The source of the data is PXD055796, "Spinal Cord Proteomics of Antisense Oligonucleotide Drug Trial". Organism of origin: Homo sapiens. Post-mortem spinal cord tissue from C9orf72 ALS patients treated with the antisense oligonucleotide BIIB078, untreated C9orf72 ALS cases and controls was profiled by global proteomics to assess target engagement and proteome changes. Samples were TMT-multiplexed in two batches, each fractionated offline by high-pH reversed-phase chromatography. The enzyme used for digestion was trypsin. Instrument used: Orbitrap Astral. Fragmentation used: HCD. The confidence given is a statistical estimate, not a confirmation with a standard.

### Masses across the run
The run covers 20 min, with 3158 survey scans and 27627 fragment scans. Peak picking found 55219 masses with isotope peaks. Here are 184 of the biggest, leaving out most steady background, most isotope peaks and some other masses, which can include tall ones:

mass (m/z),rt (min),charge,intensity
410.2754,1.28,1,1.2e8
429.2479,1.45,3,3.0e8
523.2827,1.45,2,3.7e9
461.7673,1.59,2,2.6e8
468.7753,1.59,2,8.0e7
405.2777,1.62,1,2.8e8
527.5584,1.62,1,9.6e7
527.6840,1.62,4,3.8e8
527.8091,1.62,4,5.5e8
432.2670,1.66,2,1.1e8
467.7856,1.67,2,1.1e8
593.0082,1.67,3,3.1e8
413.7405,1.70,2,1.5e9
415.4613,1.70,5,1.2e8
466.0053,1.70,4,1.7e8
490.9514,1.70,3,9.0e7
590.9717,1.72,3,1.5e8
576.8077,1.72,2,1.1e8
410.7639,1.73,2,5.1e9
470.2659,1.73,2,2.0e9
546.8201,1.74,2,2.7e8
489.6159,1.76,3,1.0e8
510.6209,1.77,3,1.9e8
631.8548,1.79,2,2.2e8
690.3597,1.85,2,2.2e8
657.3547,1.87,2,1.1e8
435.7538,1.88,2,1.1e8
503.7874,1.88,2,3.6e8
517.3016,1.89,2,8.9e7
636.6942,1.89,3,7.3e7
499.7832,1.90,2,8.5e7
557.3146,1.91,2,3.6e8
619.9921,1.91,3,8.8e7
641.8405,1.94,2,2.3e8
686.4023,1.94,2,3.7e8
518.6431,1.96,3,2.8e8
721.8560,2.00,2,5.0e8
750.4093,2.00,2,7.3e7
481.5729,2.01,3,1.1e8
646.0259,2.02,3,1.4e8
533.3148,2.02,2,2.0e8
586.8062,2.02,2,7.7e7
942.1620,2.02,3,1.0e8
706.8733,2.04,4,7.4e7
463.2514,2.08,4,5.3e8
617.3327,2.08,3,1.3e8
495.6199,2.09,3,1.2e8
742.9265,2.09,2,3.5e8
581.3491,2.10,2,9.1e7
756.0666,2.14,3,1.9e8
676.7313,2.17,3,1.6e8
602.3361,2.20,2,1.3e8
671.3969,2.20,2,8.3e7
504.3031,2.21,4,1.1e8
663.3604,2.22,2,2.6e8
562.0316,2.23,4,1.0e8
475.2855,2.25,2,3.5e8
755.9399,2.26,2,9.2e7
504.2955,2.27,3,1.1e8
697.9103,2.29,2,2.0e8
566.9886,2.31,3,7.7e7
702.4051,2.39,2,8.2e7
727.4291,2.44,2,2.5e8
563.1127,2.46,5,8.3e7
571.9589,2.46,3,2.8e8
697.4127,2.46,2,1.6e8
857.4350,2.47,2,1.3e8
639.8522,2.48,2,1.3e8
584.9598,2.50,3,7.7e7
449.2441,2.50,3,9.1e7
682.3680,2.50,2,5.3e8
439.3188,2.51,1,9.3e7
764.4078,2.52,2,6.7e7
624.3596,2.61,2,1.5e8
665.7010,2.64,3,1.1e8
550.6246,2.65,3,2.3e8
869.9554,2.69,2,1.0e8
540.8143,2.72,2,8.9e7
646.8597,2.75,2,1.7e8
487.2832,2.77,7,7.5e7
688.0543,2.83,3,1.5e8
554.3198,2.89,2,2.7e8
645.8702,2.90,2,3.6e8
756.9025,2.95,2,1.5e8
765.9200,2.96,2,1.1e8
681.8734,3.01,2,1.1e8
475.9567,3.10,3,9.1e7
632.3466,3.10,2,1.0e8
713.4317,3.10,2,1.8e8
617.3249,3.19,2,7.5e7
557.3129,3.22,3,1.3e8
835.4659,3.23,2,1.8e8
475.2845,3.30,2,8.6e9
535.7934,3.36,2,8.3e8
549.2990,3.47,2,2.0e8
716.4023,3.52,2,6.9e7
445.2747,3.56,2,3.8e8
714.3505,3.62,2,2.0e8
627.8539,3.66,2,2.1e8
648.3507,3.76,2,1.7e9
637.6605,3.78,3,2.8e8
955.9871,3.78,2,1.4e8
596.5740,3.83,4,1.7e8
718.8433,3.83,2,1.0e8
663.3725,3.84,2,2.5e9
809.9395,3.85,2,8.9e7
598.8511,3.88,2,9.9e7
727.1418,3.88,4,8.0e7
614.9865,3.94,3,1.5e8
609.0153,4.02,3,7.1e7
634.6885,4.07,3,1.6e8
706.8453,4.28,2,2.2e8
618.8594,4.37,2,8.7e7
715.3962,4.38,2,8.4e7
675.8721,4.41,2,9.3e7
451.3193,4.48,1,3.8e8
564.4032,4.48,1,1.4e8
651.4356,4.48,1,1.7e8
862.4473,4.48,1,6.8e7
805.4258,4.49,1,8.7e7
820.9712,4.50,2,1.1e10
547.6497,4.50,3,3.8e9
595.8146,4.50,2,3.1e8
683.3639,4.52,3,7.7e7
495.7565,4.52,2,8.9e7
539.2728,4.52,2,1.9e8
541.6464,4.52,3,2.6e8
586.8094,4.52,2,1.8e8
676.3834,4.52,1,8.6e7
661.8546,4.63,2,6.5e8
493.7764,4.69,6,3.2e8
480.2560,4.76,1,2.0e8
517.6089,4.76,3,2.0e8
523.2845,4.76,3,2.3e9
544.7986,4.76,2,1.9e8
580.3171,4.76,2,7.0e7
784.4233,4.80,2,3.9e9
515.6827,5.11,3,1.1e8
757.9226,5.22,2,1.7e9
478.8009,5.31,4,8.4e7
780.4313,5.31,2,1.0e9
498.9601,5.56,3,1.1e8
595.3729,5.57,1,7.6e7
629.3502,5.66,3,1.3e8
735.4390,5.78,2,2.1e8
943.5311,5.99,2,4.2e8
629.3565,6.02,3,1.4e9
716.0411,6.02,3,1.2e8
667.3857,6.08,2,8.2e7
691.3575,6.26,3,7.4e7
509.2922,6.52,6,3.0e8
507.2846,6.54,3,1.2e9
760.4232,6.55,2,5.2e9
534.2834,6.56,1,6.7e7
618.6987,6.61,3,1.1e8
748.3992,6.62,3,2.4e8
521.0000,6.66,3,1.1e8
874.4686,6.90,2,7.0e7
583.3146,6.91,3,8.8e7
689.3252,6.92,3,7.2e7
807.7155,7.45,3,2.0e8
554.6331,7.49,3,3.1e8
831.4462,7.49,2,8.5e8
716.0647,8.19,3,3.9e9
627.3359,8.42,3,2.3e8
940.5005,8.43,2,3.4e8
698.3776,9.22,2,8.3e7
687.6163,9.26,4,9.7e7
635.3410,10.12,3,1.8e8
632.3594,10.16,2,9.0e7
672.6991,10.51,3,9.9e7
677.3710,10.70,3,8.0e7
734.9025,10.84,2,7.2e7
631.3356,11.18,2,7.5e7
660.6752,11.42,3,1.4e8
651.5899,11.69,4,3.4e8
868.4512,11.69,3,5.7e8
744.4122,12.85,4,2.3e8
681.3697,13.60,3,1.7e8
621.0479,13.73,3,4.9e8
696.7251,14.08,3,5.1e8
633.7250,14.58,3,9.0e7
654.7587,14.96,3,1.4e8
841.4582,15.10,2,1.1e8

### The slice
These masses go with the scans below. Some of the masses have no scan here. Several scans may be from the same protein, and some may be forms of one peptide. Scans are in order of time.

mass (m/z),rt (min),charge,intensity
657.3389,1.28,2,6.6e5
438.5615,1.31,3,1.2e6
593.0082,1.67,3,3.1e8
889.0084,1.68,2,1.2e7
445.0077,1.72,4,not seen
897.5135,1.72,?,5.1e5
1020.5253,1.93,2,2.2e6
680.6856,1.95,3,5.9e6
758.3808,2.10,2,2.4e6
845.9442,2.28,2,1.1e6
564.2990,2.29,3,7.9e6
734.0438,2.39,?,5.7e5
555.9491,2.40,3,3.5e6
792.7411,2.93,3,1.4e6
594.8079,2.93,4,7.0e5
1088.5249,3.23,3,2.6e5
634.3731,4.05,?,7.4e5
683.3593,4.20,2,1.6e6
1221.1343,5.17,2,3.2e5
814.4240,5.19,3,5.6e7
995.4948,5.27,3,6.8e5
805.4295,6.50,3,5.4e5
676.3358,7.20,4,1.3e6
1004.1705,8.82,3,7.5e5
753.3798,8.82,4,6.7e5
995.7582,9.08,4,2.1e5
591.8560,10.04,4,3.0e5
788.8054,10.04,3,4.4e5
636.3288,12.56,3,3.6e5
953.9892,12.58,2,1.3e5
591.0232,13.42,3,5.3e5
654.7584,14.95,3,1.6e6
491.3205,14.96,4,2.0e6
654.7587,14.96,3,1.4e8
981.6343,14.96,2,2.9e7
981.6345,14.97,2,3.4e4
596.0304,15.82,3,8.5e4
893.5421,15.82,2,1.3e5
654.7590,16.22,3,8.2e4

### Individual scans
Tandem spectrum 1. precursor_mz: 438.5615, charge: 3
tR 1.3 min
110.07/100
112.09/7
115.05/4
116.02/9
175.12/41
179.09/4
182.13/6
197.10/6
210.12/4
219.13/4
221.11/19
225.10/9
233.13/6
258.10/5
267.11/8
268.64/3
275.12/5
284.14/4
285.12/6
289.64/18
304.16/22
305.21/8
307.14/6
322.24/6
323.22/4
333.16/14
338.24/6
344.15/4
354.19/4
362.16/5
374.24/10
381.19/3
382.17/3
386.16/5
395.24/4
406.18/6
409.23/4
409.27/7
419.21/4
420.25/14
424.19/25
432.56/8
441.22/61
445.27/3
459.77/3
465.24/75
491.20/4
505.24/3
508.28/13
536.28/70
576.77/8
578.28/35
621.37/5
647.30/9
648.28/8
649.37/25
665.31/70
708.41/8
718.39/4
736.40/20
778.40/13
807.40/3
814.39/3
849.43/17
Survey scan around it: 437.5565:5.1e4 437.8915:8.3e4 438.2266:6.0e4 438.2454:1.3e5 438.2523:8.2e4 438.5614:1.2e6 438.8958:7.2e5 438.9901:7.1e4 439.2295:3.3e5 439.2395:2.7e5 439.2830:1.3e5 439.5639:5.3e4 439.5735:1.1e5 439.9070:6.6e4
Annotated peaks:
| m/z | ion |
|---|---|
| 175.12 | y1 |
| 304.16 | y2 |
| 441.22 | y3 |
| 221.11 | y3²⁺ |
| 578.28 | y4 |
| 289.64 | y4²⁺ |
| 665.31 | y5 |
| 333.16 | y5²⁺ |
| 778.40 | y6 |
| 849.43 | y7 |
| 465.24 | b1 |
| 536.28 | b2 |
| 649.37 | b3 |
| 736.40 | b4 |
| 424.19 | y3-NH3 |
| 647.30 | y5-H2O |
| 648.28 | y5-NH3 |
| 381.19 | y6-NH3²⁺ |
| 718.39 | b4-H2O |
| 508.28 | a2 |
| 621.37 | a3 |
| 708.41 | a4 |
| 432.56 | prec-H2O³⁺ |
| 197.10 | int SH-CO |
| 225.10 | int SH |
| 267.11 | int HE |
| 275.12 | int HH |
| 491.20 | int SHHE |
| 110.07 | imm H |
| 112.09 | imm R-NH3 |
| 305.21 | cleaved tag |
Candidate: [TMTpro]-C[Carbamidomethyl]ALSHHER (very strong, 99%)

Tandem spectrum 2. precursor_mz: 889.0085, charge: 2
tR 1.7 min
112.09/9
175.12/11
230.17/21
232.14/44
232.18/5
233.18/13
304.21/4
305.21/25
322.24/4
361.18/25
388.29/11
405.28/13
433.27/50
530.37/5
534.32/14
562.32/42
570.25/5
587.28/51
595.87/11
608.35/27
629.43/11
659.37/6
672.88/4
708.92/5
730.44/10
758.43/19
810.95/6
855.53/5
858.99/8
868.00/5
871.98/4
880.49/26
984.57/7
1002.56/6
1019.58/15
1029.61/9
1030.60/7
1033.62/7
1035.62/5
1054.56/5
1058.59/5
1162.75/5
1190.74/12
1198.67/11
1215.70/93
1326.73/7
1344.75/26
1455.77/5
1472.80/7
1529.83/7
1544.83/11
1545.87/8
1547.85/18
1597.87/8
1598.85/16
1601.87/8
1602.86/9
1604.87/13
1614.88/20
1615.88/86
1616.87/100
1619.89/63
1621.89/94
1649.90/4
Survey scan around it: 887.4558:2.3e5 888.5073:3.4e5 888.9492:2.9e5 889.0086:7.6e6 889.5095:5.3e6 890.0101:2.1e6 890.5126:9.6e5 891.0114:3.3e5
Annotated peaks:
| m/z | ion |
|---|---|
| 175.12 | y1 |
| 232.14 | y2 |
| 361.18 | y3 |
| 587.28 | y5 |
| 1019.58 | y6 |
| 1215.70 | y8 |
| 608.35 | y8²⁺ |
| 1344.75 | y9 |
| 672.88 | y9²⁺ |
| 433.27 | b1 |
| 562.32 | b2 |
| 659.37 | b3 |
| 758.43 | b4 |
| 1190.74 | b5 |
| 595.87 | b5²⁺ |
| 708.92 | b7²⁺ |
| 1545.87 | b8 |
| 570.25 | y5-NH3 |
| 1002.56 | y6-NH3 |
| 1198.67 | y8-NH3 |
| 1326.73 | y9-H2O |
| 405.28 | a1 |
| 534.32 | a2 |
| 730.44 | a4 |
| 1162.75 | a5 |
| 880.49 | prec-NH3²⁺ |
| 629.43 | int PVK[TMTpro] |
| 855.53 | int PVK[TMTpro]PE |
| 984.57 | int PVK[TMTpro]PEE |
| 112.09 | imm R-NH3 |
| 305.21 | cleaved tag |
Candidate: [TMTpro]-QEPVK[TMTpro]PEEGR (very strong, 99%)

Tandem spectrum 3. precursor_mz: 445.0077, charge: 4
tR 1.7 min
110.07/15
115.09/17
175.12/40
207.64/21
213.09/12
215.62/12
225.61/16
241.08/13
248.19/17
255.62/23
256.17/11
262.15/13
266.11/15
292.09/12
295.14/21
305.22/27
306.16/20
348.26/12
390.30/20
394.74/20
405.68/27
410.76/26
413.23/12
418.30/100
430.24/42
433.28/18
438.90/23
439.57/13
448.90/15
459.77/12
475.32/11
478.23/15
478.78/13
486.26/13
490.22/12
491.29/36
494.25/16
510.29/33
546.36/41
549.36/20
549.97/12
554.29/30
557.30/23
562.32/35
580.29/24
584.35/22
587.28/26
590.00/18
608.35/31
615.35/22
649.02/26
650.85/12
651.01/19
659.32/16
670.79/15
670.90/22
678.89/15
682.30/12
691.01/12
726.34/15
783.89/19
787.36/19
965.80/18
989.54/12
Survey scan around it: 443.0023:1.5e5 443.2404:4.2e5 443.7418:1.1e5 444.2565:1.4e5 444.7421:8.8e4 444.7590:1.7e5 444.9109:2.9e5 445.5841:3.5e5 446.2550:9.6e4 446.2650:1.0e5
Same neutral mass as scan 2, at another charge and at about the same time. The peaks in common include that scan's b1, b2, y1, y5 and y8²⁺.
Annotated peaks:
| m/z | ion |
|---|---|
| 175.12 | y1 |
| 490.22 | y4 |
| 587.28 | y5 |
| 510.29 | y6²⁺ |
| 608.35 | y8²⁺ |
| 433.28 | b1 |
| 562.32 | b2 |
| 305.22 | cleaved tag |
Candidate: [TMTpro]-QEPVK[TMTpro]PEEGR (strong, 90%)

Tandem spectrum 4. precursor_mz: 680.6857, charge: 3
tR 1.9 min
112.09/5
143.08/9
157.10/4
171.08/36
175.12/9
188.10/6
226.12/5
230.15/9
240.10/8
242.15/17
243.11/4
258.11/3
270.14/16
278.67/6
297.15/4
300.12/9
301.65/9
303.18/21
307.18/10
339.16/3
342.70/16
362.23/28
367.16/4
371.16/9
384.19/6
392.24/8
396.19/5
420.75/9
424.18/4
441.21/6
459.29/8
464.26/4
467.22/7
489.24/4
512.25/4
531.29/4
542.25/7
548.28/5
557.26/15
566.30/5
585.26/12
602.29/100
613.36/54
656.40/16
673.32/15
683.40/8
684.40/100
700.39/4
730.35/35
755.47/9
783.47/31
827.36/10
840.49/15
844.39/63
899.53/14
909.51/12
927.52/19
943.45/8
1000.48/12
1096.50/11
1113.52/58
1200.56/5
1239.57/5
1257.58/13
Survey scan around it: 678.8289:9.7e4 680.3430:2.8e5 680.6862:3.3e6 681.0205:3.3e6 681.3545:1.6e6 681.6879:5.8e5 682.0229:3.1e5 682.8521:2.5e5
Annotated peaks:
| m/z | ion |
|---|---|
| 175.12 | y1 |
| 303.18 | y3 |
| 489.24 | y5 |
| 602.29 | y6 |
| 301.65 | y6²⁺ |
| 673.32 | y7 |
| 730.35 | y8 |
| 844.39 | y9 |
| 943.45 | y10 |
| 1000.48 | y11 |
| 1113.52 | y12 |
| 557.26 | y12²⁺ |
| 1200.56 | y13 |
| 1257.58 | y14 |
| 362.23 | b1 |
| 459.29 | b2 |
| 613.36 | b4 |
| 684.40 | b5 |
| 783.47 | b6 |
| 840.49 | b7 |
| 927.52 | b8 |
| 585.26 | y6-NH3 |
| 827.36 | y9-NH3 |
| 1096.50 | y12-NH3 |
| 1239.57 | y14-H2O |
| 909.51 | b8-H2O |
| 656.40 | a5 |
| 755.47 | a6 |
| 899.53 | a8 |
| 143.08 | int P[Oxidation]G-CO |
| 157.10 | int VG |
| 171.08 | int P[Oxidation]G |
| 226.12 | int PGA |
| 240.10 | int GSP[Oxidation]-H2O |
| 243.11 | int NGA |
| 258.11 | int GSP[Oxidation] |
| 270.14 | int P[Oxidation]GV |
| 300.12 | int P[Oxidation]GE |
| 371.16 | int AP[Oxidation]GE |
| 384.19 | int P[Oxidation]GVN |
| 441.21 | int P[Oxidation]GVNG |
| 512.25 | int P[Oxidation]GVNGA |
| 112.09 | imm R-NH3 |
Candidate: [TMTpro]-GPPGAVGSP[Oxidation]GVNGAP[Oxidation]GEAGR (strong, 90%)

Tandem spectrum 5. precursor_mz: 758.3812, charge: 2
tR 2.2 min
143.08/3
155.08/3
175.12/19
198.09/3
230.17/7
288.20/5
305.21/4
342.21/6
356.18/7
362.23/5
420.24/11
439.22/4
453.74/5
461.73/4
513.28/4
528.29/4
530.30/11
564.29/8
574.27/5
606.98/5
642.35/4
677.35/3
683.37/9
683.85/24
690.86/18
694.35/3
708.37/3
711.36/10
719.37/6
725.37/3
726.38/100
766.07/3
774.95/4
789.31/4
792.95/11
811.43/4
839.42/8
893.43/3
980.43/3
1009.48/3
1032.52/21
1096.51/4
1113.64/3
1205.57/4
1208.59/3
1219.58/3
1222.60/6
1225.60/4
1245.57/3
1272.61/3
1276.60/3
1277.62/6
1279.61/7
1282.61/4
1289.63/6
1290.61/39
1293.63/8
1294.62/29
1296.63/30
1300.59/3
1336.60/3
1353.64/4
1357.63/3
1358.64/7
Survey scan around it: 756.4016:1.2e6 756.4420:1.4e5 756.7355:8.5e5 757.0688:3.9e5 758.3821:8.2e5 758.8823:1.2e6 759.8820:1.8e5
Annotated peaks:
| m/z | ion |
|---|---|
| 175.12 | y1 |
| 288.20 | y2 |
| 530.30 | y4 |
| 1009.48 | y8 |
| 1096.51 | y9 |
| 420.24 | b1 |
| 564.29 | b3 |
| 711.36 | b4 |
| 839.42 | b5 |
| 513.28 | y4-NH3 |
| 1032.52 | y9-CH4SO |
| 683.37 | a4 |
| 811.43 | a5 |
| 726.38 | prec-CH4SO²⁺ |
| 305.21 | cleaved tag |
Candidate: [TMTpro]-DSGFQM[Oxidation]NQLR (very strong, 99%)

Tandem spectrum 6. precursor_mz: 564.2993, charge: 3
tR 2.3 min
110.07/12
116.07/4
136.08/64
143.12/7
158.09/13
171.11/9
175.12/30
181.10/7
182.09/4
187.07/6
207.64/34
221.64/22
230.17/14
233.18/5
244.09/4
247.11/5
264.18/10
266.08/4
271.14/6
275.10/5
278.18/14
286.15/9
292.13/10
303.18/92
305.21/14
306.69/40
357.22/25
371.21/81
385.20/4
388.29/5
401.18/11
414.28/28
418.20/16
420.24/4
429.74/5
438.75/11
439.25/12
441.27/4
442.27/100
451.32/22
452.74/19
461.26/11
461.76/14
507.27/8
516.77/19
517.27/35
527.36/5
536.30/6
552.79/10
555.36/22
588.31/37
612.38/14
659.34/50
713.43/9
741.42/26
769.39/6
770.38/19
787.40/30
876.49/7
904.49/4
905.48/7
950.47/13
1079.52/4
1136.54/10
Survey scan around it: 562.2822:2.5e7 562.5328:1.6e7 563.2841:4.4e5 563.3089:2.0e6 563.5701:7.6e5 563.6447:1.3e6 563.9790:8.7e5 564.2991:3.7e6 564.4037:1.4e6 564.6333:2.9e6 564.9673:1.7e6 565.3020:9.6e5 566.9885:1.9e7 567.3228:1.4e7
Annotated peaks:
| m/z | ion |
|---|---|
| 175.12 | y1 |
| 303.18 | y3 |
| 418.20 | y4 |
| 517.27 | y5 |
| 588.31 | y6 |
| 659.34 | y7 |
| 787.40 | y8 |
| 950.47 | y9 |
| 1136.54 | y11 |
| 442.27 | b1 |
| 221.64 | b1²⁺ |
| 555.36 | b2 |
| 278.18 | b2²⁺ |
| 612.38 | b3 |
| 306.69 | b3²⁺ |
| 741.42 | b4 |
| 371.21 | b4²⁺ |
| 904.49 | b5 |
| 452.74 | b5²⁺ |
| 516.77 | b6²⁺ |
| 158.09 | y1-NH3 |
| 286.15 | y3-NH3 |
| 401.18 | y4-NH3 |
| 769.39 | y8-H2O |
| 770.38 | y8-NH3 |
| 385.20 | y8-H2O²⁺ |
| 414.28 | a1 |
| 527.36 | a2 |
| 713.43 | a4 |
| 876.49 | a5 |
| 143.12 | int LG-CO |
| 171.11 | int LG |
| 187.07 | int GE |
| 244.09 | int DGA |
| 271.14 | int QAA |
| 292.13 | int YQ |
| 110.07 | imm H |
| 136.08 | imm Y |
| 305.21 | cleaved tag |
Candidate: [TMTpro]-HLGEYQAAVDGAR (very strong, 99%)

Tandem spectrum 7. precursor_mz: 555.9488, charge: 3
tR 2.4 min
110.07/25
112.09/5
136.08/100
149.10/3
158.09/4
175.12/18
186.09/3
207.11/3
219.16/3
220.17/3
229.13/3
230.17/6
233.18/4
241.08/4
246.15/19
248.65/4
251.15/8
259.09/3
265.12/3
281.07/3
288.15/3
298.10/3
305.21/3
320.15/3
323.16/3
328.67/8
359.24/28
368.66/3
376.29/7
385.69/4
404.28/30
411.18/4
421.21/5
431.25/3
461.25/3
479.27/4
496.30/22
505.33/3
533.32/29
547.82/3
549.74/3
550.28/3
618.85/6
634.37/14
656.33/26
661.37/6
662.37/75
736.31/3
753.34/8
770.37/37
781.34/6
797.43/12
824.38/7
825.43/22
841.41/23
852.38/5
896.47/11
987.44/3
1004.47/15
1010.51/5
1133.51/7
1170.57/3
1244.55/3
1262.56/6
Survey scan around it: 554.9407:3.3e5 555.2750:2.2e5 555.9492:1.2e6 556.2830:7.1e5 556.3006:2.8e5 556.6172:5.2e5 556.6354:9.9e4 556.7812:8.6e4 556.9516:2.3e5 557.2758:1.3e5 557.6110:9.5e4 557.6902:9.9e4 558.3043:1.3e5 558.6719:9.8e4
Annotated peaks:
| m/z | ion |
|---|---|
| 175.12 | y1 |
| 246.15 | y2 |
| 359.24 | y3 |
| 496.30 | y4 |
| 248.65 | y4²⁺ |
| 656.33 | y5 |
| 328.67 | y5²⁺ |
| 770.37 | y6 |
| 385.69 | y6²⁺ |
| 841.41 | y7 |
| 421.21 | y7²⁺ |
| 1004.47 | y8 |
| 1133.51 | y9 |
| 1262.56 | y10 |
| 404.28 | b1 |
| 533.32 | b2 |
| 662.37 | b3 |
| 825.43 | b4 |
| 896.47 | b5 |
| 1010.51 | b6 |
| 158.09 | y1-NH3 |
| 229.13 | y2-NH3 |
| 479.27 | y4-NH3 |
| 320.15 | y5-NH3²⁺ |
| 753.34 | y6-NH3 |
| 824.38 | y7-NH3 |
| 987.44 | y8-NH3 |
| 1244.55 | y10-H2O |
| 376.29 | a1 |
| 505.33 | a2 |
| 634.37 | a3 |
| 797.43 | a4 |
| 550.28 | prec-NH3³⁺ |
| 186.09 | int AN |
| 241.08 | int EE-H2O |
| 251.15 | int HL |
| 259.09 | int EE |
| 298.10 | int C[Carbamidomethyl]H |
| 411.18 | int C[Carbamidomethyl]HL |
| 110.07 | imm H |
| 112.09 | imm R-NH3 |
| 136.08 | imm Y |
| 305.21 | cleaved tag |
Candidate: [TMTpro]-VEEYANC[Carbamidomethyl]HLAR (very strong, 99%)

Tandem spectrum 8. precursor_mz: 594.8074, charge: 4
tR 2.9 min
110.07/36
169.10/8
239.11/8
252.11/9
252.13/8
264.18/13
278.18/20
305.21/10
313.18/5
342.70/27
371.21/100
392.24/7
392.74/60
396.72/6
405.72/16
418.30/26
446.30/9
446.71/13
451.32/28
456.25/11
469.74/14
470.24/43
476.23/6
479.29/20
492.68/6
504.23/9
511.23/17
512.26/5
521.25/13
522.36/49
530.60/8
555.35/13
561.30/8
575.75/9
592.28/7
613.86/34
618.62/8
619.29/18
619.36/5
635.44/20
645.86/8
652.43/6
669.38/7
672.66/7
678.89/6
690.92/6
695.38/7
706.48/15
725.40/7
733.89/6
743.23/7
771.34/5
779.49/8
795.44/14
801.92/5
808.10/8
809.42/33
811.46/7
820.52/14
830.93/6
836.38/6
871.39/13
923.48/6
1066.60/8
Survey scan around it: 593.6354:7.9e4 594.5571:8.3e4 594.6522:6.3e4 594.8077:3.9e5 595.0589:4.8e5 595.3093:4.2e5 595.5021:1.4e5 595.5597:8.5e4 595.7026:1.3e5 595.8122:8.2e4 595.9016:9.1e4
Annotated peaks:
| m/z | ion |
|---|---|
| 451.32 | y1 |
| 522.36 | y2 |
| 635.44 | y3 |
| 706.48 | y4 |
| 820.52 | y5 |
| 479.29 | y6²⁺ |
| 613.86 | y9²⁺ |
| 418.30 | b1 |
| 555.35 | b2 |
| 278.18 | b2²⁺ |
| 342.70 | b3²⁺ |
| 371.21 | b4²⁺ |
| 446.71 | b5²⁺ |
| 511.23 | b6²⁺ |
| 575.75 | b7²⁺ |
| 871.39 | b13²⁺ |
| 669.38 | y10-H2O²⁺ |
| 733.89 | y11-H2O²⁺ |
| 169.10 | int PA |
| 239.11 | int TH |
| 252.11 | int HN |
| 521.25 | int PATHN |
| 592.28 | int PATHNA |
| 110.07 | imm H |
| 305.21 | cleaved tag |
Candidate: [TMTpro]-IHEGC[Trioxidation]EEPATHNALAK[TMTpro] (strong, 90%)

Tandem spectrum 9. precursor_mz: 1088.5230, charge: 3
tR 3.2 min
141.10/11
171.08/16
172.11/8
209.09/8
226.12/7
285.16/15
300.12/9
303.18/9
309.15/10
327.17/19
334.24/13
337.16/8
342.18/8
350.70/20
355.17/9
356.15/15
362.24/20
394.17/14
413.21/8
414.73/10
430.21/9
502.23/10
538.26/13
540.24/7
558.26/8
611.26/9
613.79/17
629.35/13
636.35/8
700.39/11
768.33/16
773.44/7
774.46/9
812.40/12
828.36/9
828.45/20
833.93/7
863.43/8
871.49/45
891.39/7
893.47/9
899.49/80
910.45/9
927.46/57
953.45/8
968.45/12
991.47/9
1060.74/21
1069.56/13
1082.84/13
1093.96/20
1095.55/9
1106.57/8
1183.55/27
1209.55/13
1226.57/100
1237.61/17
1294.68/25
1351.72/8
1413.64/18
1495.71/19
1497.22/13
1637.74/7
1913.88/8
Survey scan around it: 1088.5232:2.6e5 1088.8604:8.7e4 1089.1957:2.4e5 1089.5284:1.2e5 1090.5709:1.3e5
Annotated peaks:
| m/z | ion |
|---|---|
| 303.18 | y3 |
| 927.46 | y10 |
| 1226.57 | y13 |
| 613.79 | y13²⁺ |
| 1637.74 | y18 |
| 362.24 | b1 |
| 629.35 | b4 |
| 700.39 | b5 |
| 828.45 | b7 |
| 899.49 | b8 |
| 1069.56 | b10 |
| 1294.68 | b12 |
| 1351.72 | b13 |
| 910.45 | y10-NH3 |
| 1209.55 | y13-NH3 |
| 334.24 | a1 |
| 871.49 | a8 |
| 1082.84 | prec-NH3³⁺ |
| 171.08 | int P[Oxidation]G |
| 226.12 | int PQ |
| 300.12 | int GEP[Oxidation] |
| 430.21 | int PQGF |
| 558.26 | int PQGFQ |
Candidate: [TMTpro]-GPP[Oxidation]GAAGAP[Oxidation]GPQGFQGPAGEP[Oxidation]GEP[Oxidation]GQTGPAGAR (very weak, 35%)

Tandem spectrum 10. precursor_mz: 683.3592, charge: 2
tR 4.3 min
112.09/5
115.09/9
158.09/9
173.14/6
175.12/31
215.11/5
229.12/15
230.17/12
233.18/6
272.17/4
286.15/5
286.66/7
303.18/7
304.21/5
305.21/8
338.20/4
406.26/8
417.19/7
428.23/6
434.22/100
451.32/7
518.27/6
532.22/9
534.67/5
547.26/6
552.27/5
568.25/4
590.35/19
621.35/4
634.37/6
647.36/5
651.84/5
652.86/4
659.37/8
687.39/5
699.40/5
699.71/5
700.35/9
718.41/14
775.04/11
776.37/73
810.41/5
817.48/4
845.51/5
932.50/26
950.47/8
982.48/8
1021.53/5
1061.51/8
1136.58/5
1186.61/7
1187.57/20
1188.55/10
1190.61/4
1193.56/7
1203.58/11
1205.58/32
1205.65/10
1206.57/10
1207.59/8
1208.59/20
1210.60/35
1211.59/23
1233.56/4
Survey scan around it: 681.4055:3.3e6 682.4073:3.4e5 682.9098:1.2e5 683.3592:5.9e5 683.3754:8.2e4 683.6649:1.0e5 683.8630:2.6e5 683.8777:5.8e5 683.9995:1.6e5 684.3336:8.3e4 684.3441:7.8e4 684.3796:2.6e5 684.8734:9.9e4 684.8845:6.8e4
Annotated peaks:
| m/z | ion |
|---|---|
| 175.12 | y1 |
| 303.18 | y3 |
| 434.22 | y4 |
| 776.37 | y8 |
| 590.35 | b3 |
| 647.36 | b4 |
| 718.41 | b5 |
| 817.48 | b6 |
| 932.50 | b7 |
| 158.09 | y1-NH3 |
| 286.15 | y3-NH3 |
| 417.19 | y4-NH3 |
| 532.22 | y5-NH3 |
| 112.09 | imm R-NH3 |
| 305.21 | cleaved tag |
Candidate: [TMTpro]-GLDGAVDMGAR (very strong, 99%)

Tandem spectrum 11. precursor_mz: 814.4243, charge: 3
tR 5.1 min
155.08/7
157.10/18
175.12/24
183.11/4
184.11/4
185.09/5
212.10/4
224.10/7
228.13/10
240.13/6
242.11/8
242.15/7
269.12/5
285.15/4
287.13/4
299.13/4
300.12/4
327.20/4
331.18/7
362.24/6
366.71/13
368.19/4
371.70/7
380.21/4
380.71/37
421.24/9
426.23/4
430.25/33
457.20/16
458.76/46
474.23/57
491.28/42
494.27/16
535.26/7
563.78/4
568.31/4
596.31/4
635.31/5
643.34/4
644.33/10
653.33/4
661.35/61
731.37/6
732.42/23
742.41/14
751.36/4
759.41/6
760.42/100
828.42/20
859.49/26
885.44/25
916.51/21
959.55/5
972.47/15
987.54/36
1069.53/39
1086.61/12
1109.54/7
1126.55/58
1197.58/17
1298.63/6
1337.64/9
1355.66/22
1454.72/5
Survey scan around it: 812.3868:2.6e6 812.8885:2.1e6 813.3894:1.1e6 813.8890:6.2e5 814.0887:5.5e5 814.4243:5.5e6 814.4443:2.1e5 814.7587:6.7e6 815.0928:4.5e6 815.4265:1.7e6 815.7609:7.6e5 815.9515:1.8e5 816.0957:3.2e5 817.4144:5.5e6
Annotated peaks:
| m/z | ion |
|---|---|
| 175.12 | y1 |
| 474.23 | y4 |
| 644.33 | y6 |
| 731.37 | y7 |
| 828.42 | y8 |
| 885.44 | y9 |
| 972.47 | y10 |
| 1069.53 | y11 |
| 535.26 | y11²⁺ |
| 1126.55 | y12 |
| 563.78 | y12²⁺ |
| 1197.58 | y13 |
| 1298.63 | y14 |
| 1355.66 | y15 |
| 1454.72 | y16 |
| 362.24 | b1 |
| 491.28 | b2 |
| 661.35 | b4 |
| 760.42 | b5 |
| 859.49 | b6 |
| 916.51 | b7 |
| 987.54 | b8 |
| 1086.61 | b9 |
| 287.13 | y2-NH3 |
| 457.20 | y4-NH3 |
| 285.15 | y5-H2O²⁺ |
| 1337.64 | y15-H2O |
| 643.34 | b4-H2O |
| 742.41 | b5-H2O |
| 732.42 | a5 |
| 959.55 | a8 |
| 155.08 | int GP |
| 157.10 | int GV |
| 185.09 | int PS |
| 224.10 | int GPS-H2O |
| 228.13 | int VGA |
| 242.11 | int GPS |
| 299.13 | int GPSG |
| 300.12 | int EP[Oxidation]G |
| 327.20 | int VVGA |
| 426.23 | int P[Oxidation]GVVG |
Candidate: [TMTpro]-GEP[Oxidation]GVVGAVGTAGPSGPSGLP[Oxidation]GER (moderate, 75%)

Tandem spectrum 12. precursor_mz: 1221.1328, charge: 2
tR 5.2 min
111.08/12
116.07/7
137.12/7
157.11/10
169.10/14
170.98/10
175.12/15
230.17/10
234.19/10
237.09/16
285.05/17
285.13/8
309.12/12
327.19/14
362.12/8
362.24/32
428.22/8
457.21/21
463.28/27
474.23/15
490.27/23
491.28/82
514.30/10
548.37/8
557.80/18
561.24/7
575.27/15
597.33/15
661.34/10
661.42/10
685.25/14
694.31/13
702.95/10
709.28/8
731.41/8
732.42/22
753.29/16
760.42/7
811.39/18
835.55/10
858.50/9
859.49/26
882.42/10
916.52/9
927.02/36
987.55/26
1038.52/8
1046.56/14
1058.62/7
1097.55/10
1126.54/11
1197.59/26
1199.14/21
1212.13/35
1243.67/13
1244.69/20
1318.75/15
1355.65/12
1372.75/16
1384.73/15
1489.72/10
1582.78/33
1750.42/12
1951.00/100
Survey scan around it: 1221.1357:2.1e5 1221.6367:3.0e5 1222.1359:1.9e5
Annotated peaks:
| m/z | ion |
|---|---|
| 175.12 | y1 |
| 474.23 | y4 |
| 1126.54 | y12 |
| 1197.59 | y13 |
| 1355.65 | y15 |
| 1582.78 | y18 |
| 1951.00 | y22 |
| 362.24 | b1 |
| 491.28 | b2 |
| 661.34 | b4 |
| 760.42 | b5 |
| 859.49 | b6 |
| 916.52 | b7 |
| 987.55 | b8 |
| 1244.69 | b11 |
| 1372.75 | b13 |
| 157.11 | y1-H2O |
| 457.21 | y4-NH3 |
| 811.39 | y8-NH3 |
| 463.28 | a2 |
| 1212.13 | prec-H2O²⁺ |
Candidate: [TMTpro]-GEP[Oxidation]GVVGAVGTAGPSGPSGLP[Oxidation]GER (moderate, 75%)

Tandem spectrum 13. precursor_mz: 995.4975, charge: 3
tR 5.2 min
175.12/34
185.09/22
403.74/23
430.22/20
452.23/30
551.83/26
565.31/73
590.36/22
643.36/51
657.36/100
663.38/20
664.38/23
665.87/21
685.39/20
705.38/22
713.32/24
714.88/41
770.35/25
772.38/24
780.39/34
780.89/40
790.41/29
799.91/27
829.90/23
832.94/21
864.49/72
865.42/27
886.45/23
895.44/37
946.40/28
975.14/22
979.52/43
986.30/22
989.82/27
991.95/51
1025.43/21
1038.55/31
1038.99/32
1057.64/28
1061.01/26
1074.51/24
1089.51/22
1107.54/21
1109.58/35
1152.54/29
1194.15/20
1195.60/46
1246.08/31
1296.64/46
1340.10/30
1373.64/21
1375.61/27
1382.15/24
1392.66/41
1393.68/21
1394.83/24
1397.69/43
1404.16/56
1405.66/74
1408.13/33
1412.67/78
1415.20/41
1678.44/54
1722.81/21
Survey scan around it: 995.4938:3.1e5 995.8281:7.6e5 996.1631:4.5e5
Annotated peaks:
| m/z | ion |
|---|---|
| 175.12 | y1 |
| 452.23 | y3 |
| 565.31 | y4 |
| 664.38 | y5 |
| 864.49 | y7 |
| 979.52 | y8 |
| 1195.60 | y10 |
| 1296.64 | y11 |
| 1397.69 | y12 |
| 590.36 | b2 |
| 657.36 | b9²⁺ |
| 895.44 | b13²⁺ |
| 1061.01 | b16²⁺ |
| 1405.66 | b22²⁺ |
| 770.35 | y13-H2O²⁺ |
| 705.38 | b10-H2O²⁺ |
| 886.45 | b13-H2O²⁺ |
| 1152.54 | b18-NH3²⁺ |
| 989.82 | prec-NH3³⁺ |
Candidate: [TMTpro]-ERPTPSLNNNC[Carbamidomethyl]TTSEDSLVLYNR (very strong, 99%)

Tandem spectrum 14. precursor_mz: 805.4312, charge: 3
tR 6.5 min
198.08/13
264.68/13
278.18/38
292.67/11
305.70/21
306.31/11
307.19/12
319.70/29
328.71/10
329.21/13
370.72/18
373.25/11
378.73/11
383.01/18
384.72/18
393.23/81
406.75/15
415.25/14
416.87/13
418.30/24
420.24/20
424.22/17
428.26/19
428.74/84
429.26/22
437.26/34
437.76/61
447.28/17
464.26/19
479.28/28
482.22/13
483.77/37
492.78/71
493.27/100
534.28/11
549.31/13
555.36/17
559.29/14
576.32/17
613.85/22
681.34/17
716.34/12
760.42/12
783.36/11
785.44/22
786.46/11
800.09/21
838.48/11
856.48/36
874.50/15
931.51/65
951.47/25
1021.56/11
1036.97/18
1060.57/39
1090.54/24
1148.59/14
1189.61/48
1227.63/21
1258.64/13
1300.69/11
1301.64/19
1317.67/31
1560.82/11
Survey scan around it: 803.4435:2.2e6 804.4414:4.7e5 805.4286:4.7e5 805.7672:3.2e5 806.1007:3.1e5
Annotated peaks:
| m/z | ion |
|---|---|
| 874.50 | y8 |
| 437.76 | y8²⁺ |
| 931.51 | y9 |
| 1060.57 | y10 |
| 1189.61 | y11 |
| 1317.67 | y12 |
| 418.30 | b1 |
| 555.36 | b2 |
| 278.18 | b2²⁺ |
| 785.44 | b4 |
| 393.23 | b4²⁺ |
| 856.48 | b5 |
| 428.74 | b5²⁺ |
| 492.78 | b6²⁺ |
| 549.31 | b7²⁺ |
| 428.26 | y4-H2O |
| 319.70 | b3-H2O²⁺ |
| 838.48 | b5-H2O |
| 483.77 | b6-H2O²⁺ |
Candidate: [TMTpro]-LHTEAQIQEEGTVVELTGR (very strong, 99%)

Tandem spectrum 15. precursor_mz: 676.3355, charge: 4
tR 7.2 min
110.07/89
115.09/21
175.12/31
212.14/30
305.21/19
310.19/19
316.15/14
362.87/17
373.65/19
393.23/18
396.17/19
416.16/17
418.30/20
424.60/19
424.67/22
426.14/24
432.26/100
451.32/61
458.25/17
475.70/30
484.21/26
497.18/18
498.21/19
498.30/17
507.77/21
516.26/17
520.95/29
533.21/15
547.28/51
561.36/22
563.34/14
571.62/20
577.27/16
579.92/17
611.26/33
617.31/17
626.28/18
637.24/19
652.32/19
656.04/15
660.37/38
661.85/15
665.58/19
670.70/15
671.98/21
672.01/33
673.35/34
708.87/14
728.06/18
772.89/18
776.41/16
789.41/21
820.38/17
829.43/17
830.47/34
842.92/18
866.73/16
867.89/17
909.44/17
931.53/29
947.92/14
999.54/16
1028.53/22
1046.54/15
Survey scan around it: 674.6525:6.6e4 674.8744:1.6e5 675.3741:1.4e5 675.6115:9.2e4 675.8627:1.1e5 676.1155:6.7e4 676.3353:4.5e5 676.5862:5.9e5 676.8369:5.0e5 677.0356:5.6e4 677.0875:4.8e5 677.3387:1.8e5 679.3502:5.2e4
Annotated peaks: -
Candidate: none found

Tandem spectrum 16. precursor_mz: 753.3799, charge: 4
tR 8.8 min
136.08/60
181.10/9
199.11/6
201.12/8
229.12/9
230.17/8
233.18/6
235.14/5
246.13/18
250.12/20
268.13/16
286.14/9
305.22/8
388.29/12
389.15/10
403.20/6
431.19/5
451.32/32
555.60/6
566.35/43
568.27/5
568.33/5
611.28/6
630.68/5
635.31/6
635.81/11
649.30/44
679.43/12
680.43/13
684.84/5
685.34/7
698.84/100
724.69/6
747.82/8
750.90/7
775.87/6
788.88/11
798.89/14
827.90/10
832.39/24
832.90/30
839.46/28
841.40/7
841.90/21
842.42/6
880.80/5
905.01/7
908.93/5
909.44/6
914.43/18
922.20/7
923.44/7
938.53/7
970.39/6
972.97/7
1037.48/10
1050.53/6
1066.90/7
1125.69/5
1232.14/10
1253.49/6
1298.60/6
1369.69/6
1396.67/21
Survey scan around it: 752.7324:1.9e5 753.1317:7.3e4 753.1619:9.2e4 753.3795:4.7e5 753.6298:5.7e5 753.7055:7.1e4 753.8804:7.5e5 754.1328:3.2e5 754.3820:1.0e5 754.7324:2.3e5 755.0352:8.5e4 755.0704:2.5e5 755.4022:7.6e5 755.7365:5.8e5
Annotated peaks:
| m/z | ion |
|---|---|
| 451.32 | y1 |
| 566.35 | y2 |
| 679.43 | y3 |
| 839.46 | y4 |
| 938.53 | y5 |
| 649.30 | b8²⁺ |
| 1396.67 | b9 |
| 698.84 | b9²⁺ |
| 841.40 | b12²⁺ |
| 788.88 | b11-H2O²⁺ |
| 832.39 | b12-H2O²⁺ |
| 181.10 | int PT-H2O |
| 199.11 | int PT |
| 201.12 | int VE-CO |
| 229.12 | int VE |
| 268.13 | int PTS-H2O |
| 286.14 | int PTS |
| 389.15 | int EVC[Carbamidomethyl] |
| 136.08 | imm Y |
| 832.90 | b12-H2O²⁺ 13C |
Candidate: [TMTpro]-RNEDEEGYVPTSYVEVC[Carbamidomethyl]LDK[TMTpro] (strong, 90%)

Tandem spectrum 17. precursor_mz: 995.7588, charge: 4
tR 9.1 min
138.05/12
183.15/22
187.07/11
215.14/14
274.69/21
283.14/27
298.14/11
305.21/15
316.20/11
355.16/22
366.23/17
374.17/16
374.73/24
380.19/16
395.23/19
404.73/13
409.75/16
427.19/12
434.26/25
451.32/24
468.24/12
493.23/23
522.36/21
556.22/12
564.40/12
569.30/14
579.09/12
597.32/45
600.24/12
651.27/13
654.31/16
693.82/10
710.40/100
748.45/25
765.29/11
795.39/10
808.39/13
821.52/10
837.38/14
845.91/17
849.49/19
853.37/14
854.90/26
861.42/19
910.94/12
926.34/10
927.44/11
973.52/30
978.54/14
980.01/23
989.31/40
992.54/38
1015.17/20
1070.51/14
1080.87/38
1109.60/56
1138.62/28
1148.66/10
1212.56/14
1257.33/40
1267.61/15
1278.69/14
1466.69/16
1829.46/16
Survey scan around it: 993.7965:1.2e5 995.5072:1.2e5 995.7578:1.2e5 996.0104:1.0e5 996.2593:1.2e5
Annotated peaks:
| m/z | ion |
|---|---|
| 451.32 | y1 |
| 522.36 | y2 |
| 748.45 | y4 |
| 374.73 | y4²⁺ |
| 849.49 | y5 |
| 978.54 | y6 |
| 1148.66 | y8 |
| 434.26 | b1 |
| 597.32 | b2 |
| 710.40 | b3 |
| 992.54 | b6 |
| 1267.61 | b21²⁺ |
| 283.14 | int PGQ |
| 298.14 | int EPA |
| 355.16 | int EPAG |
| 380.19 | int PGQP |
| 395.23 | int PPLS |
| 468.24 | int PAGLE |
| 305.21 | cleaved tag |
Candidate: [TMTpro]-EYIPGQPPLSQSSDSSPTRN[Deamidated]SEPAGLETPEAK[TMTpro] picked at isotope +1 (moderate, 65%); [TMTpro]-EYIPGQPPLSQ[Deamidated]SSDSSPTRNSEPAGLETPEAK[TMTpro] picked at isotope +1 (very weak, 20%)

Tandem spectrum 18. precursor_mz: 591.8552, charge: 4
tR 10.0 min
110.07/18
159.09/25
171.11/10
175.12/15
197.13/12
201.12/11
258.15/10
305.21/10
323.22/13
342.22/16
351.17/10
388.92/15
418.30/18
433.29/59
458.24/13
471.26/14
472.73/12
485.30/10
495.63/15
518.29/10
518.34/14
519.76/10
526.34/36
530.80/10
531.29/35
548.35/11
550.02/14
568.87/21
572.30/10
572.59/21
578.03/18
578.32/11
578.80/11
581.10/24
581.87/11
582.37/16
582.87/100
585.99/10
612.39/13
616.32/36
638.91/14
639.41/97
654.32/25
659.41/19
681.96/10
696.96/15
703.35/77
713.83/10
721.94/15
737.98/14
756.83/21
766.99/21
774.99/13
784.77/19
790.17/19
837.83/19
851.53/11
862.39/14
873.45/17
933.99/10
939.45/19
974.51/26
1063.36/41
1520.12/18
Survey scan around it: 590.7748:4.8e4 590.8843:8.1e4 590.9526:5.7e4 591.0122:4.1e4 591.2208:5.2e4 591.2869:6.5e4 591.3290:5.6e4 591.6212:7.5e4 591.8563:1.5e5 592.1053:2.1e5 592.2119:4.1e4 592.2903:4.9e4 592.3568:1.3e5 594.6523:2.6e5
Annotated peaks:
| m/z | ion |
|---|---|
| 175.12 | y1 |
| 616.32 | y5 |
| 703.35 | y6 |
| 873.45 | y8 |
| 974.51 | y9 |
| 433.29 | b2²⁺ |
| 526.34 | b3²⁺ |
| 582.87 | b4²⁺ |
| 639.41 | b5²⁺ |
| 774.99 | b8²⁺ |
| 737.98 | b7-NH3²⁺ |
| 258.15 | int GIS |
| 159.09 | imm W |
| 305.21 | cleaved tag |
Candidate: [TMTpro]-QK[TMTpro]WLLLTGISAQQNR (very strong, 99%)

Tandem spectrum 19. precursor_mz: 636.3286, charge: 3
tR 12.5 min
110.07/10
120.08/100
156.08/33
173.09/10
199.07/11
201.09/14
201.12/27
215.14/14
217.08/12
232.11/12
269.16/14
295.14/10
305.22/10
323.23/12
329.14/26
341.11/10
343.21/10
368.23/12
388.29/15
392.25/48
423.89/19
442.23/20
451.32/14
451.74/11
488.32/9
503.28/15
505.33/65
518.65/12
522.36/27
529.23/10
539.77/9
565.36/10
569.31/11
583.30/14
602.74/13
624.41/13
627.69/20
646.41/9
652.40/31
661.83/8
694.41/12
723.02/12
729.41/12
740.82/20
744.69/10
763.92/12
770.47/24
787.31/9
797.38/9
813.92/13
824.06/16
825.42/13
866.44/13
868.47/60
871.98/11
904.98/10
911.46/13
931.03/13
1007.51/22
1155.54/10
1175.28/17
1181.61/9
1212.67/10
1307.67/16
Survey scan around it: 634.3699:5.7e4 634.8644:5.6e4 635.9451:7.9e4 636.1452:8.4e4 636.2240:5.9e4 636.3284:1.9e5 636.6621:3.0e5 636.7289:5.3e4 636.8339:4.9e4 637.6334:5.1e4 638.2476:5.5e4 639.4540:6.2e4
Annotated peaks:
| m/z | ion |
|---|---|
| 156.08 | y1 |
| 269.16 | y2 |
| 368.23 | y3 |
| 797.38 | y7 |
| 392.25 | b1 |
| 505.33 | b2 |
| 652.40 | b3 |
| 868.47 | b5 |
| 624.41 | a3 |
| 329.14 | int NDV |
| 442.23 | int NDVL |
| 110.07 | imm H |
| 120.08 | imm F |
| 305.22 | cleaved tag |
Candidate: [TMTpro]-SLFTDLEAENDVLH (very strong, 99%)

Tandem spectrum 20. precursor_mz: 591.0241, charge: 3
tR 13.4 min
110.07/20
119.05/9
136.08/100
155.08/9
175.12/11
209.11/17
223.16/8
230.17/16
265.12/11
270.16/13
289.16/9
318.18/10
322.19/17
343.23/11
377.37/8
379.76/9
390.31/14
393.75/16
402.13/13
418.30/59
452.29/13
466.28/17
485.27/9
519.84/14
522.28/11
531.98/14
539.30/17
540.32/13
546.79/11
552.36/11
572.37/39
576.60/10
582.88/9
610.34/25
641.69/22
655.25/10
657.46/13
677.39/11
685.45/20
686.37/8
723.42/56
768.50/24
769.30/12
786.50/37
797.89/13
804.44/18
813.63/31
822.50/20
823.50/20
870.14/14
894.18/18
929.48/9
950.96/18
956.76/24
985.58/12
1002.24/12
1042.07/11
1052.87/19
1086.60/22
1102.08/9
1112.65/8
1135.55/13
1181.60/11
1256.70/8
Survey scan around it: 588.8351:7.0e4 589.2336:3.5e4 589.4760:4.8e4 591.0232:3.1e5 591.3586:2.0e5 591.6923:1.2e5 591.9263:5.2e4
Annotated peaks:
| m/z | ion |
|---|---|
| 175.12 | y1 |
| 289.16 | y2 |
| 539.30 | y4 |
| 270.16 | y4²⁺ |
| 610.34 | y5 |
| 723.42 | y6 |
| 822.50 | y7 |
| 1086.60 | y9 |
| 1256.70 | y11 |
| 677.39 | y12²⁺ |
| 418.30 | b1 |
| 572.37 | b3 |
| 685.45 | b4 |
| 786.50 | b5 |
| 522.28 | y4-NH3 |
| 768.50 | b5-H2O |
| 390.31 | a1 |
| 657.46 | a4 |
| 155.08 | int PG |
| 322.19 | int LAH |
| 110.07 | imm H |
| 136.08 | imm Y |
| 823.50 | y7 13C |
Candidate: [TMTpro]-LPGITYVLAHLNR (very strong, 99%)

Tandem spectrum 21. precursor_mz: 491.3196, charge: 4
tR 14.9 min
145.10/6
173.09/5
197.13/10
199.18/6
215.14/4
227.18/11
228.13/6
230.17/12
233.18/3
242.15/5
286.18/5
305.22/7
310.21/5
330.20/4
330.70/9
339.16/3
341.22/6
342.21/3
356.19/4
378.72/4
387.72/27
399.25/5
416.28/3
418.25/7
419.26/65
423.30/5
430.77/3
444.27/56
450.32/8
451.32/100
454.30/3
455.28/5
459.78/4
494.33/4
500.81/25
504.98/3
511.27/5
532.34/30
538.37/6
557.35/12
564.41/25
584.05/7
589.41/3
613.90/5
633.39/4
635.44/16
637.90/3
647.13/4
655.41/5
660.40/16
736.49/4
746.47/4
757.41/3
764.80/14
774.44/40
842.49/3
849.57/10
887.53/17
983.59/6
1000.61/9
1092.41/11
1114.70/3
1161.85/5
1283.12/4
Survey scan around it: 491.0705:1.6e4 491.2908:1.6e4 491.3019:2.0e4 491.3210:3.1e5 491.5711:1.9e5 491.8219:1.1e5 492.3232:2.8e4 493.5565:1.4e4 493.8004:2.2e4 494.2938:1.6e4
Annotated peaks:
| m/z | ion |
|---|---|
| 451.32 | y1 |
| 564.41 | y2 |
| 635.44 | y3 |
| 736.49 | y4 |
| 849.57 | y5 |
| 538.37 | y7²⁺ |
| 419.26 | b1 |
| 532.34 | b2 |
| 660.40 | b3 |
| 774.44 | b4 |
| 887.53 | b5 |
| 1000.61 | b6 |
| 416.28 | y5-H2O²⁺ |
| 757.41 | b4-NH3 |
| 983.59 | b6-NH3 |
| 145.10 | int TA-CO |
| 173.09 | int TA |
| 197.13 | int LT-H2O |
| 199.18 | int LL-CO |
| 215.14 | int LT |
| 227.18 | int LL |
| 228.13 | int NL |
| 286.18 | int LTA |
| 341.22 | int NLL |
| 356.19 | int LQN |
| 454.30 | int NLLI |
| 305.22 | cleaved tag |
Candidate: [TMTpro]-NLQNLLILTAIK[TMTpro] (very strong, 99%)

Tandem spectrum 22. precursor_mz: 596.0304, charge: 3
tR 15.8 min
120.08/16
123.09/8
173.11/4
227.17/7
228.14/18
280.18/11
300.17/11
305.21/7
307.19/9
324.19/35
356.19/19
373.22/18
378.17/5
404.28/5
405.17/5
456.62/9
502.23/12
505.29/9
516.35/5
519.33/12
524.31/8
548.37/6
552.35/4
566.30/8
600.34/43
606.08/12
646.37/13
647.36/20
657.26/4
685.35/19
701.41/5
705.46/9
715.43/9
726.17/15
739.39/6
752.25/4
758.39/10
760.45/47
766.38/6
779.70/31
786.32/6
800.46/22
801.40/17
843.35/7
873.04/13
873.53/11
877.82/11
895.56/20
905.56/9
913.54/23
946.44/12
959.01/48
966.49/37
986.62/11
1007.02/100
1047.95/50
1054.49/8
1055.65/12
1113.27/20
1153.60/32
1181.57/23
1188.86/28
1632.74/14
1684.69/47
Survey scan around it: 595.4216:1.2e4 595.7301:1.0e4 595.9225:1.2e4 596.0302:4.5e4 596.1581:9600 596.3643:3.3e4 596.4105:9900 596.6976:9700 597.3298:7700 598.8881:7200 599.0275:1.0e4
Annotated peaks:
| m/z | ion |
|---|---|
| 373.22 | y3 |
| 600.34 | y5 |
| 800.46 | y7 |
| 913.54 | y8 |
| 404.28 | b1 |
| 647.36 | b3 |
| 760.45 | b4 |
| 873.53 | b5 |
| 986.62 | b6 |
| 356.19 | y3-NH3 |
| 1055.65 | b7-H2O |
| 305.21 | cleaved tag |
Candidate: [TMTpro]-VNELLLSILNPTR (very strong, 99%)

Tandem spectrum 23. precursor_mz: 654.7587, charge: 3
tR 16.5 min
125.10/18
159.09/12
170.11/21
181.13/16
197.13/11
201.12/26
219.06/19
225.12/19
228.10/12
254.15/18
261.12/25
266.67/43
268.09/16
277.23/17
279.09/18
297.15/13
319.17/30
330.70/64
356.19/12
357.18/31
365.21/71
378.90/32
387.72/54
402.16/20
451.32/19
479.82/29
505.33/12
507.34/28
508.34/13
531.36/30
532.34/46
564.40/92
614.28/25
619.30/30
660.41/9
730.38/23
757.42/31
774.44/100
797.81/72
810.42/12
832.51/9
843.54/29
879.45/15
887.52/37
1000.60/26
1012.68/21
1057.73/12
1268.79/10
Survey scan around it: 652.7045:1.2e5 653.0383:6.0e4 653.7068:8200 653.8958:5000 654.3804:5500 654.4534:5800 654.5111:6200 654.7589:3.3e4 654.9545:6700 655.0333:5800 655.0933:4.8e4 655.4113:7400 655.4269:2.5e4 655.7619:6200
Same neutral mass as scan 21, in a different charge state, but 2 min later. Recurring here: scan 21's b2, b3, b4, b5, b6, y1 and y2.
Annotated peaks:
| m/z | ion |
|---|---|
| 451.32 | y1 |
| 564.40 | y2 |
| 532.34 | b2 |
| 660.41 | b3 |
| 774.44 | b4 |
| 887.52 | b5 |
| 1000.60 | b6 |
| 1057.73 | y7-H2O |
| 757.42 | b4-NH3 |
Candidate: [TMTpro]-NLQNLLILTAIK[TMTpro] (very strong, 99%)

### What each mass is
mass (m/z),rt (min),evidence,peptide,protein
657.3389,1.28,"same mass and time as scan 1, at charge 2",[TMTpro]-C[Carbamidomethyl]ALSHHER,TF
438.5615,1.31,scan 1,[TMTpro]-C[Carbamidomethyl]ALSHHER,TF
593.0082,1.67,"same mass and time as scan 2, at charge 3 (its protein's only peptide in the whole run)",[TMTpro]-QEPVK[TMTpro]PEEGR,RHOA (rests on one peptide)
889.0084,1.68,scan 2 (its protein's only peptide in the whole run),[TMTpro]-QEPVK[TMTpro]PEEGR,RHOA (rests on one peptide)
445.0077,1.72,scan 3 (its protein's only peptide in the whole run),[TMTpro]-QEPVK[TMTpro]PEEGR,RHOA (rests on one peptide)
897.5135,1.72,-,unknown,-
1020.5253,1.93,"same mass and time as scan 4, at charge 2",[TMTpro]-GPPGAVGSP[Oxidation]GVNGAP[Oxidation]GEAGR,COL1A2
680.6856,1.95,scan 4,[TMTpro]-GPPGAVGSP[Oxidation]GVNGAP[Oxidation]GEAGR,COL1A2
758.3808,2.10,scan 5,[TMTpro]-DSGFQM[Oxidation]NQLR,TF
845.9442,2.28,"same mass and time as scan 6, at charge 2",[TMTpro]-HLGEYQAAVDGAR,CLTC
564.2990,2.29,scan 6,[TMTpro]-HLGEYQAAVDGAR,CLTC
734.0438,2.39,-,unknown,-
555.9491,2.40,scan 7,[TMTpro]-VEEYANC[Carbamidomethyl]HLAR,TF
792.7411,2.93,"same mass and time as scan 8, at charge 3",[TMTpro]-IHEGC[Trioxidation]EEPATHNALAK[TMTpro],CLTC
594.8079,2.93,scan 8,[TMTpro]-IHEGC[Trioxidation]EEPATHNALAK[TMTpro],CLTC
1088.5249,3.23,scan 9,[TMTpro]-GPP[Oxidation]GAAGAP[Oxidation]GPQGFQGPAGEP[Oxidation]GEP[Oxidation]GQTGPAGAR (only a guess),"COL1A2, if the peptide is right"
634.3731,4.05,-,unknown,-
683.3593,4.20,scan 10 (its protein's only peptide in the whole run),[TMTpro]-GLDGAVDMGAR,ALDH16A1 (rests on one peptide)
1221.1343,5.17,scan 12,[TMTpro]-GEP[Oxidation]GVVGAVGTAGPSGPSGLP[Oxidation]GER (uncertain),"COL1A2, if the peptide is right"
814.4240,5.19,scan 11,[TMTpro]-GEP[Oxidation]GVVGAVGTAGPSGPSGLP[Oxidation]GER (uncertain),"COL1A2, if the peptide is right"
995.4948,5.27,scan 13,[TMTpro]-ERPTPSLNNNC[Carbamidomethyl]TTSEDSLVLYNR,EPRS1
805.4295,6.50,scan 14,[TMTpro]-LHTEAQIQEEGTVVELTGR,A2M
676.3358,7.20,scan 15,unknown,-
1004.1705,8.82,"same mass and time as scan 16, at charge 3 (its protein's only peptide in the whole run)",[TMTpro]-RNEDEEGYVPTSYVEVC[Carbamidomethyl]LDK[TMTpro],FNBP1 (rests on one peptide)
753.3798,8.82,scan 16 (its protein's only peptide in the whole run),[TMTpro]-RNEDEEGYVPTSYVEVC[Carbamidomethyl]LDK[TMTpro],FNBP1 (rests on one peptide)
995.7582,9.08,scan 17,[TMTpro]-EYIPGQPPLSQSSDSSPTRN[Deamidated]SEPAGLETPEAK[TMTpro] picked at isotope +1 (uncertain),EPRS1
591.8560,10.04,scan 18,[TMTpro]-QK[TMTpro]WLLLTGISAQQNR,CLTC
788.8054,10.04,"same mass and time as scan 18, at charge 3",[TMTpro]-QK[TMTpro]WLLLTGISAQQNR,CLTC
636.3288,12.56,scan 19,[TMTpro]-SLFTDLEAENDVLH,A2M
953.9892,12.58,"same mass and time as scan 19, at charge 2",[TMTpro]-SLFTDLEAENDVLH,A2M
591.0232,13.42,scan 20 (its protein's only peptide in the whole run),[TMTpro]-LPGITYVLAHLNR,DOP1A (rests on one peptide)
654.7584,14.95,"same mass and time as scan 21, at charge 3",[TMTpro]-NLQNLLILTAIK[TMTpro],CLTC (or a close relative)
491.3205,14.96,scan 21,[TMTpro]-NLQNLLILTAIK[TMTpro],CLTC (or a close relative)
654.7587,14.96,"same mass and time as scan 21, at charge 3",[TMTpro]-NLQNLLILTAIK[TMTpro],CLTC (or a close relative)
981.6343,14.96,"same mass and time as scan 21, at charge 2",[TMTpro]-NLQNLLILTAIK[TMTpro],CLTC (or a close relative)
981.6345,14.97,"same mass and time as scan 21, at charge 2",[TMTpro]-NLQNLLILTAIK[TMTpro],CLTC (or a close relative)
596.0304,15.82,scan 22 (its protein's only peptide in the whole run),[TMTpro]-VNELLLSILNPTR,ZER1 (rests on one peptide)
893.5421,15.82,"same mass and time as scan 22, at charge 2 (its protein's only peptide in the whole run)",[TMTpro]-VNELLLSILNPTR,ZER1 (rests on one peptide)
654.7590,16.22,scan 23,[TMTpro]-NLQNLLILTAIK[TMTpro],CLTC (or a close relative)

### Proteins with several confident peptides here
- Scans 1, 5 and 7: 3 peptides of Serotransferrin (TF, P02787). These scans cover residues 123-132, 364-371 and 590-600 of its 698 residues.
- Scans 6, 8, 18, 21 and 23: 4 peptides of Clathrin heavy chain 1 (CLTC, Q00610). These scans cover residues 162-176, 866-881, 1023-1034 and 1233-1245 of its 1675 residues. 1 of the peptides could also come from a close relative.
- Scans 13 and 17: 2 peptides of Bifunctional glutamate/proline--tRNA ligase (EPRS1, P07814). These scans cover residues 734-756 and 871-902 of its 1512 residues.
- Scans 14 and 19: 2 peptides of Alpha-2-macroglobulin (A2M, P01023). These scans cover residues 72-85 and 320-338 of its 1474 residues.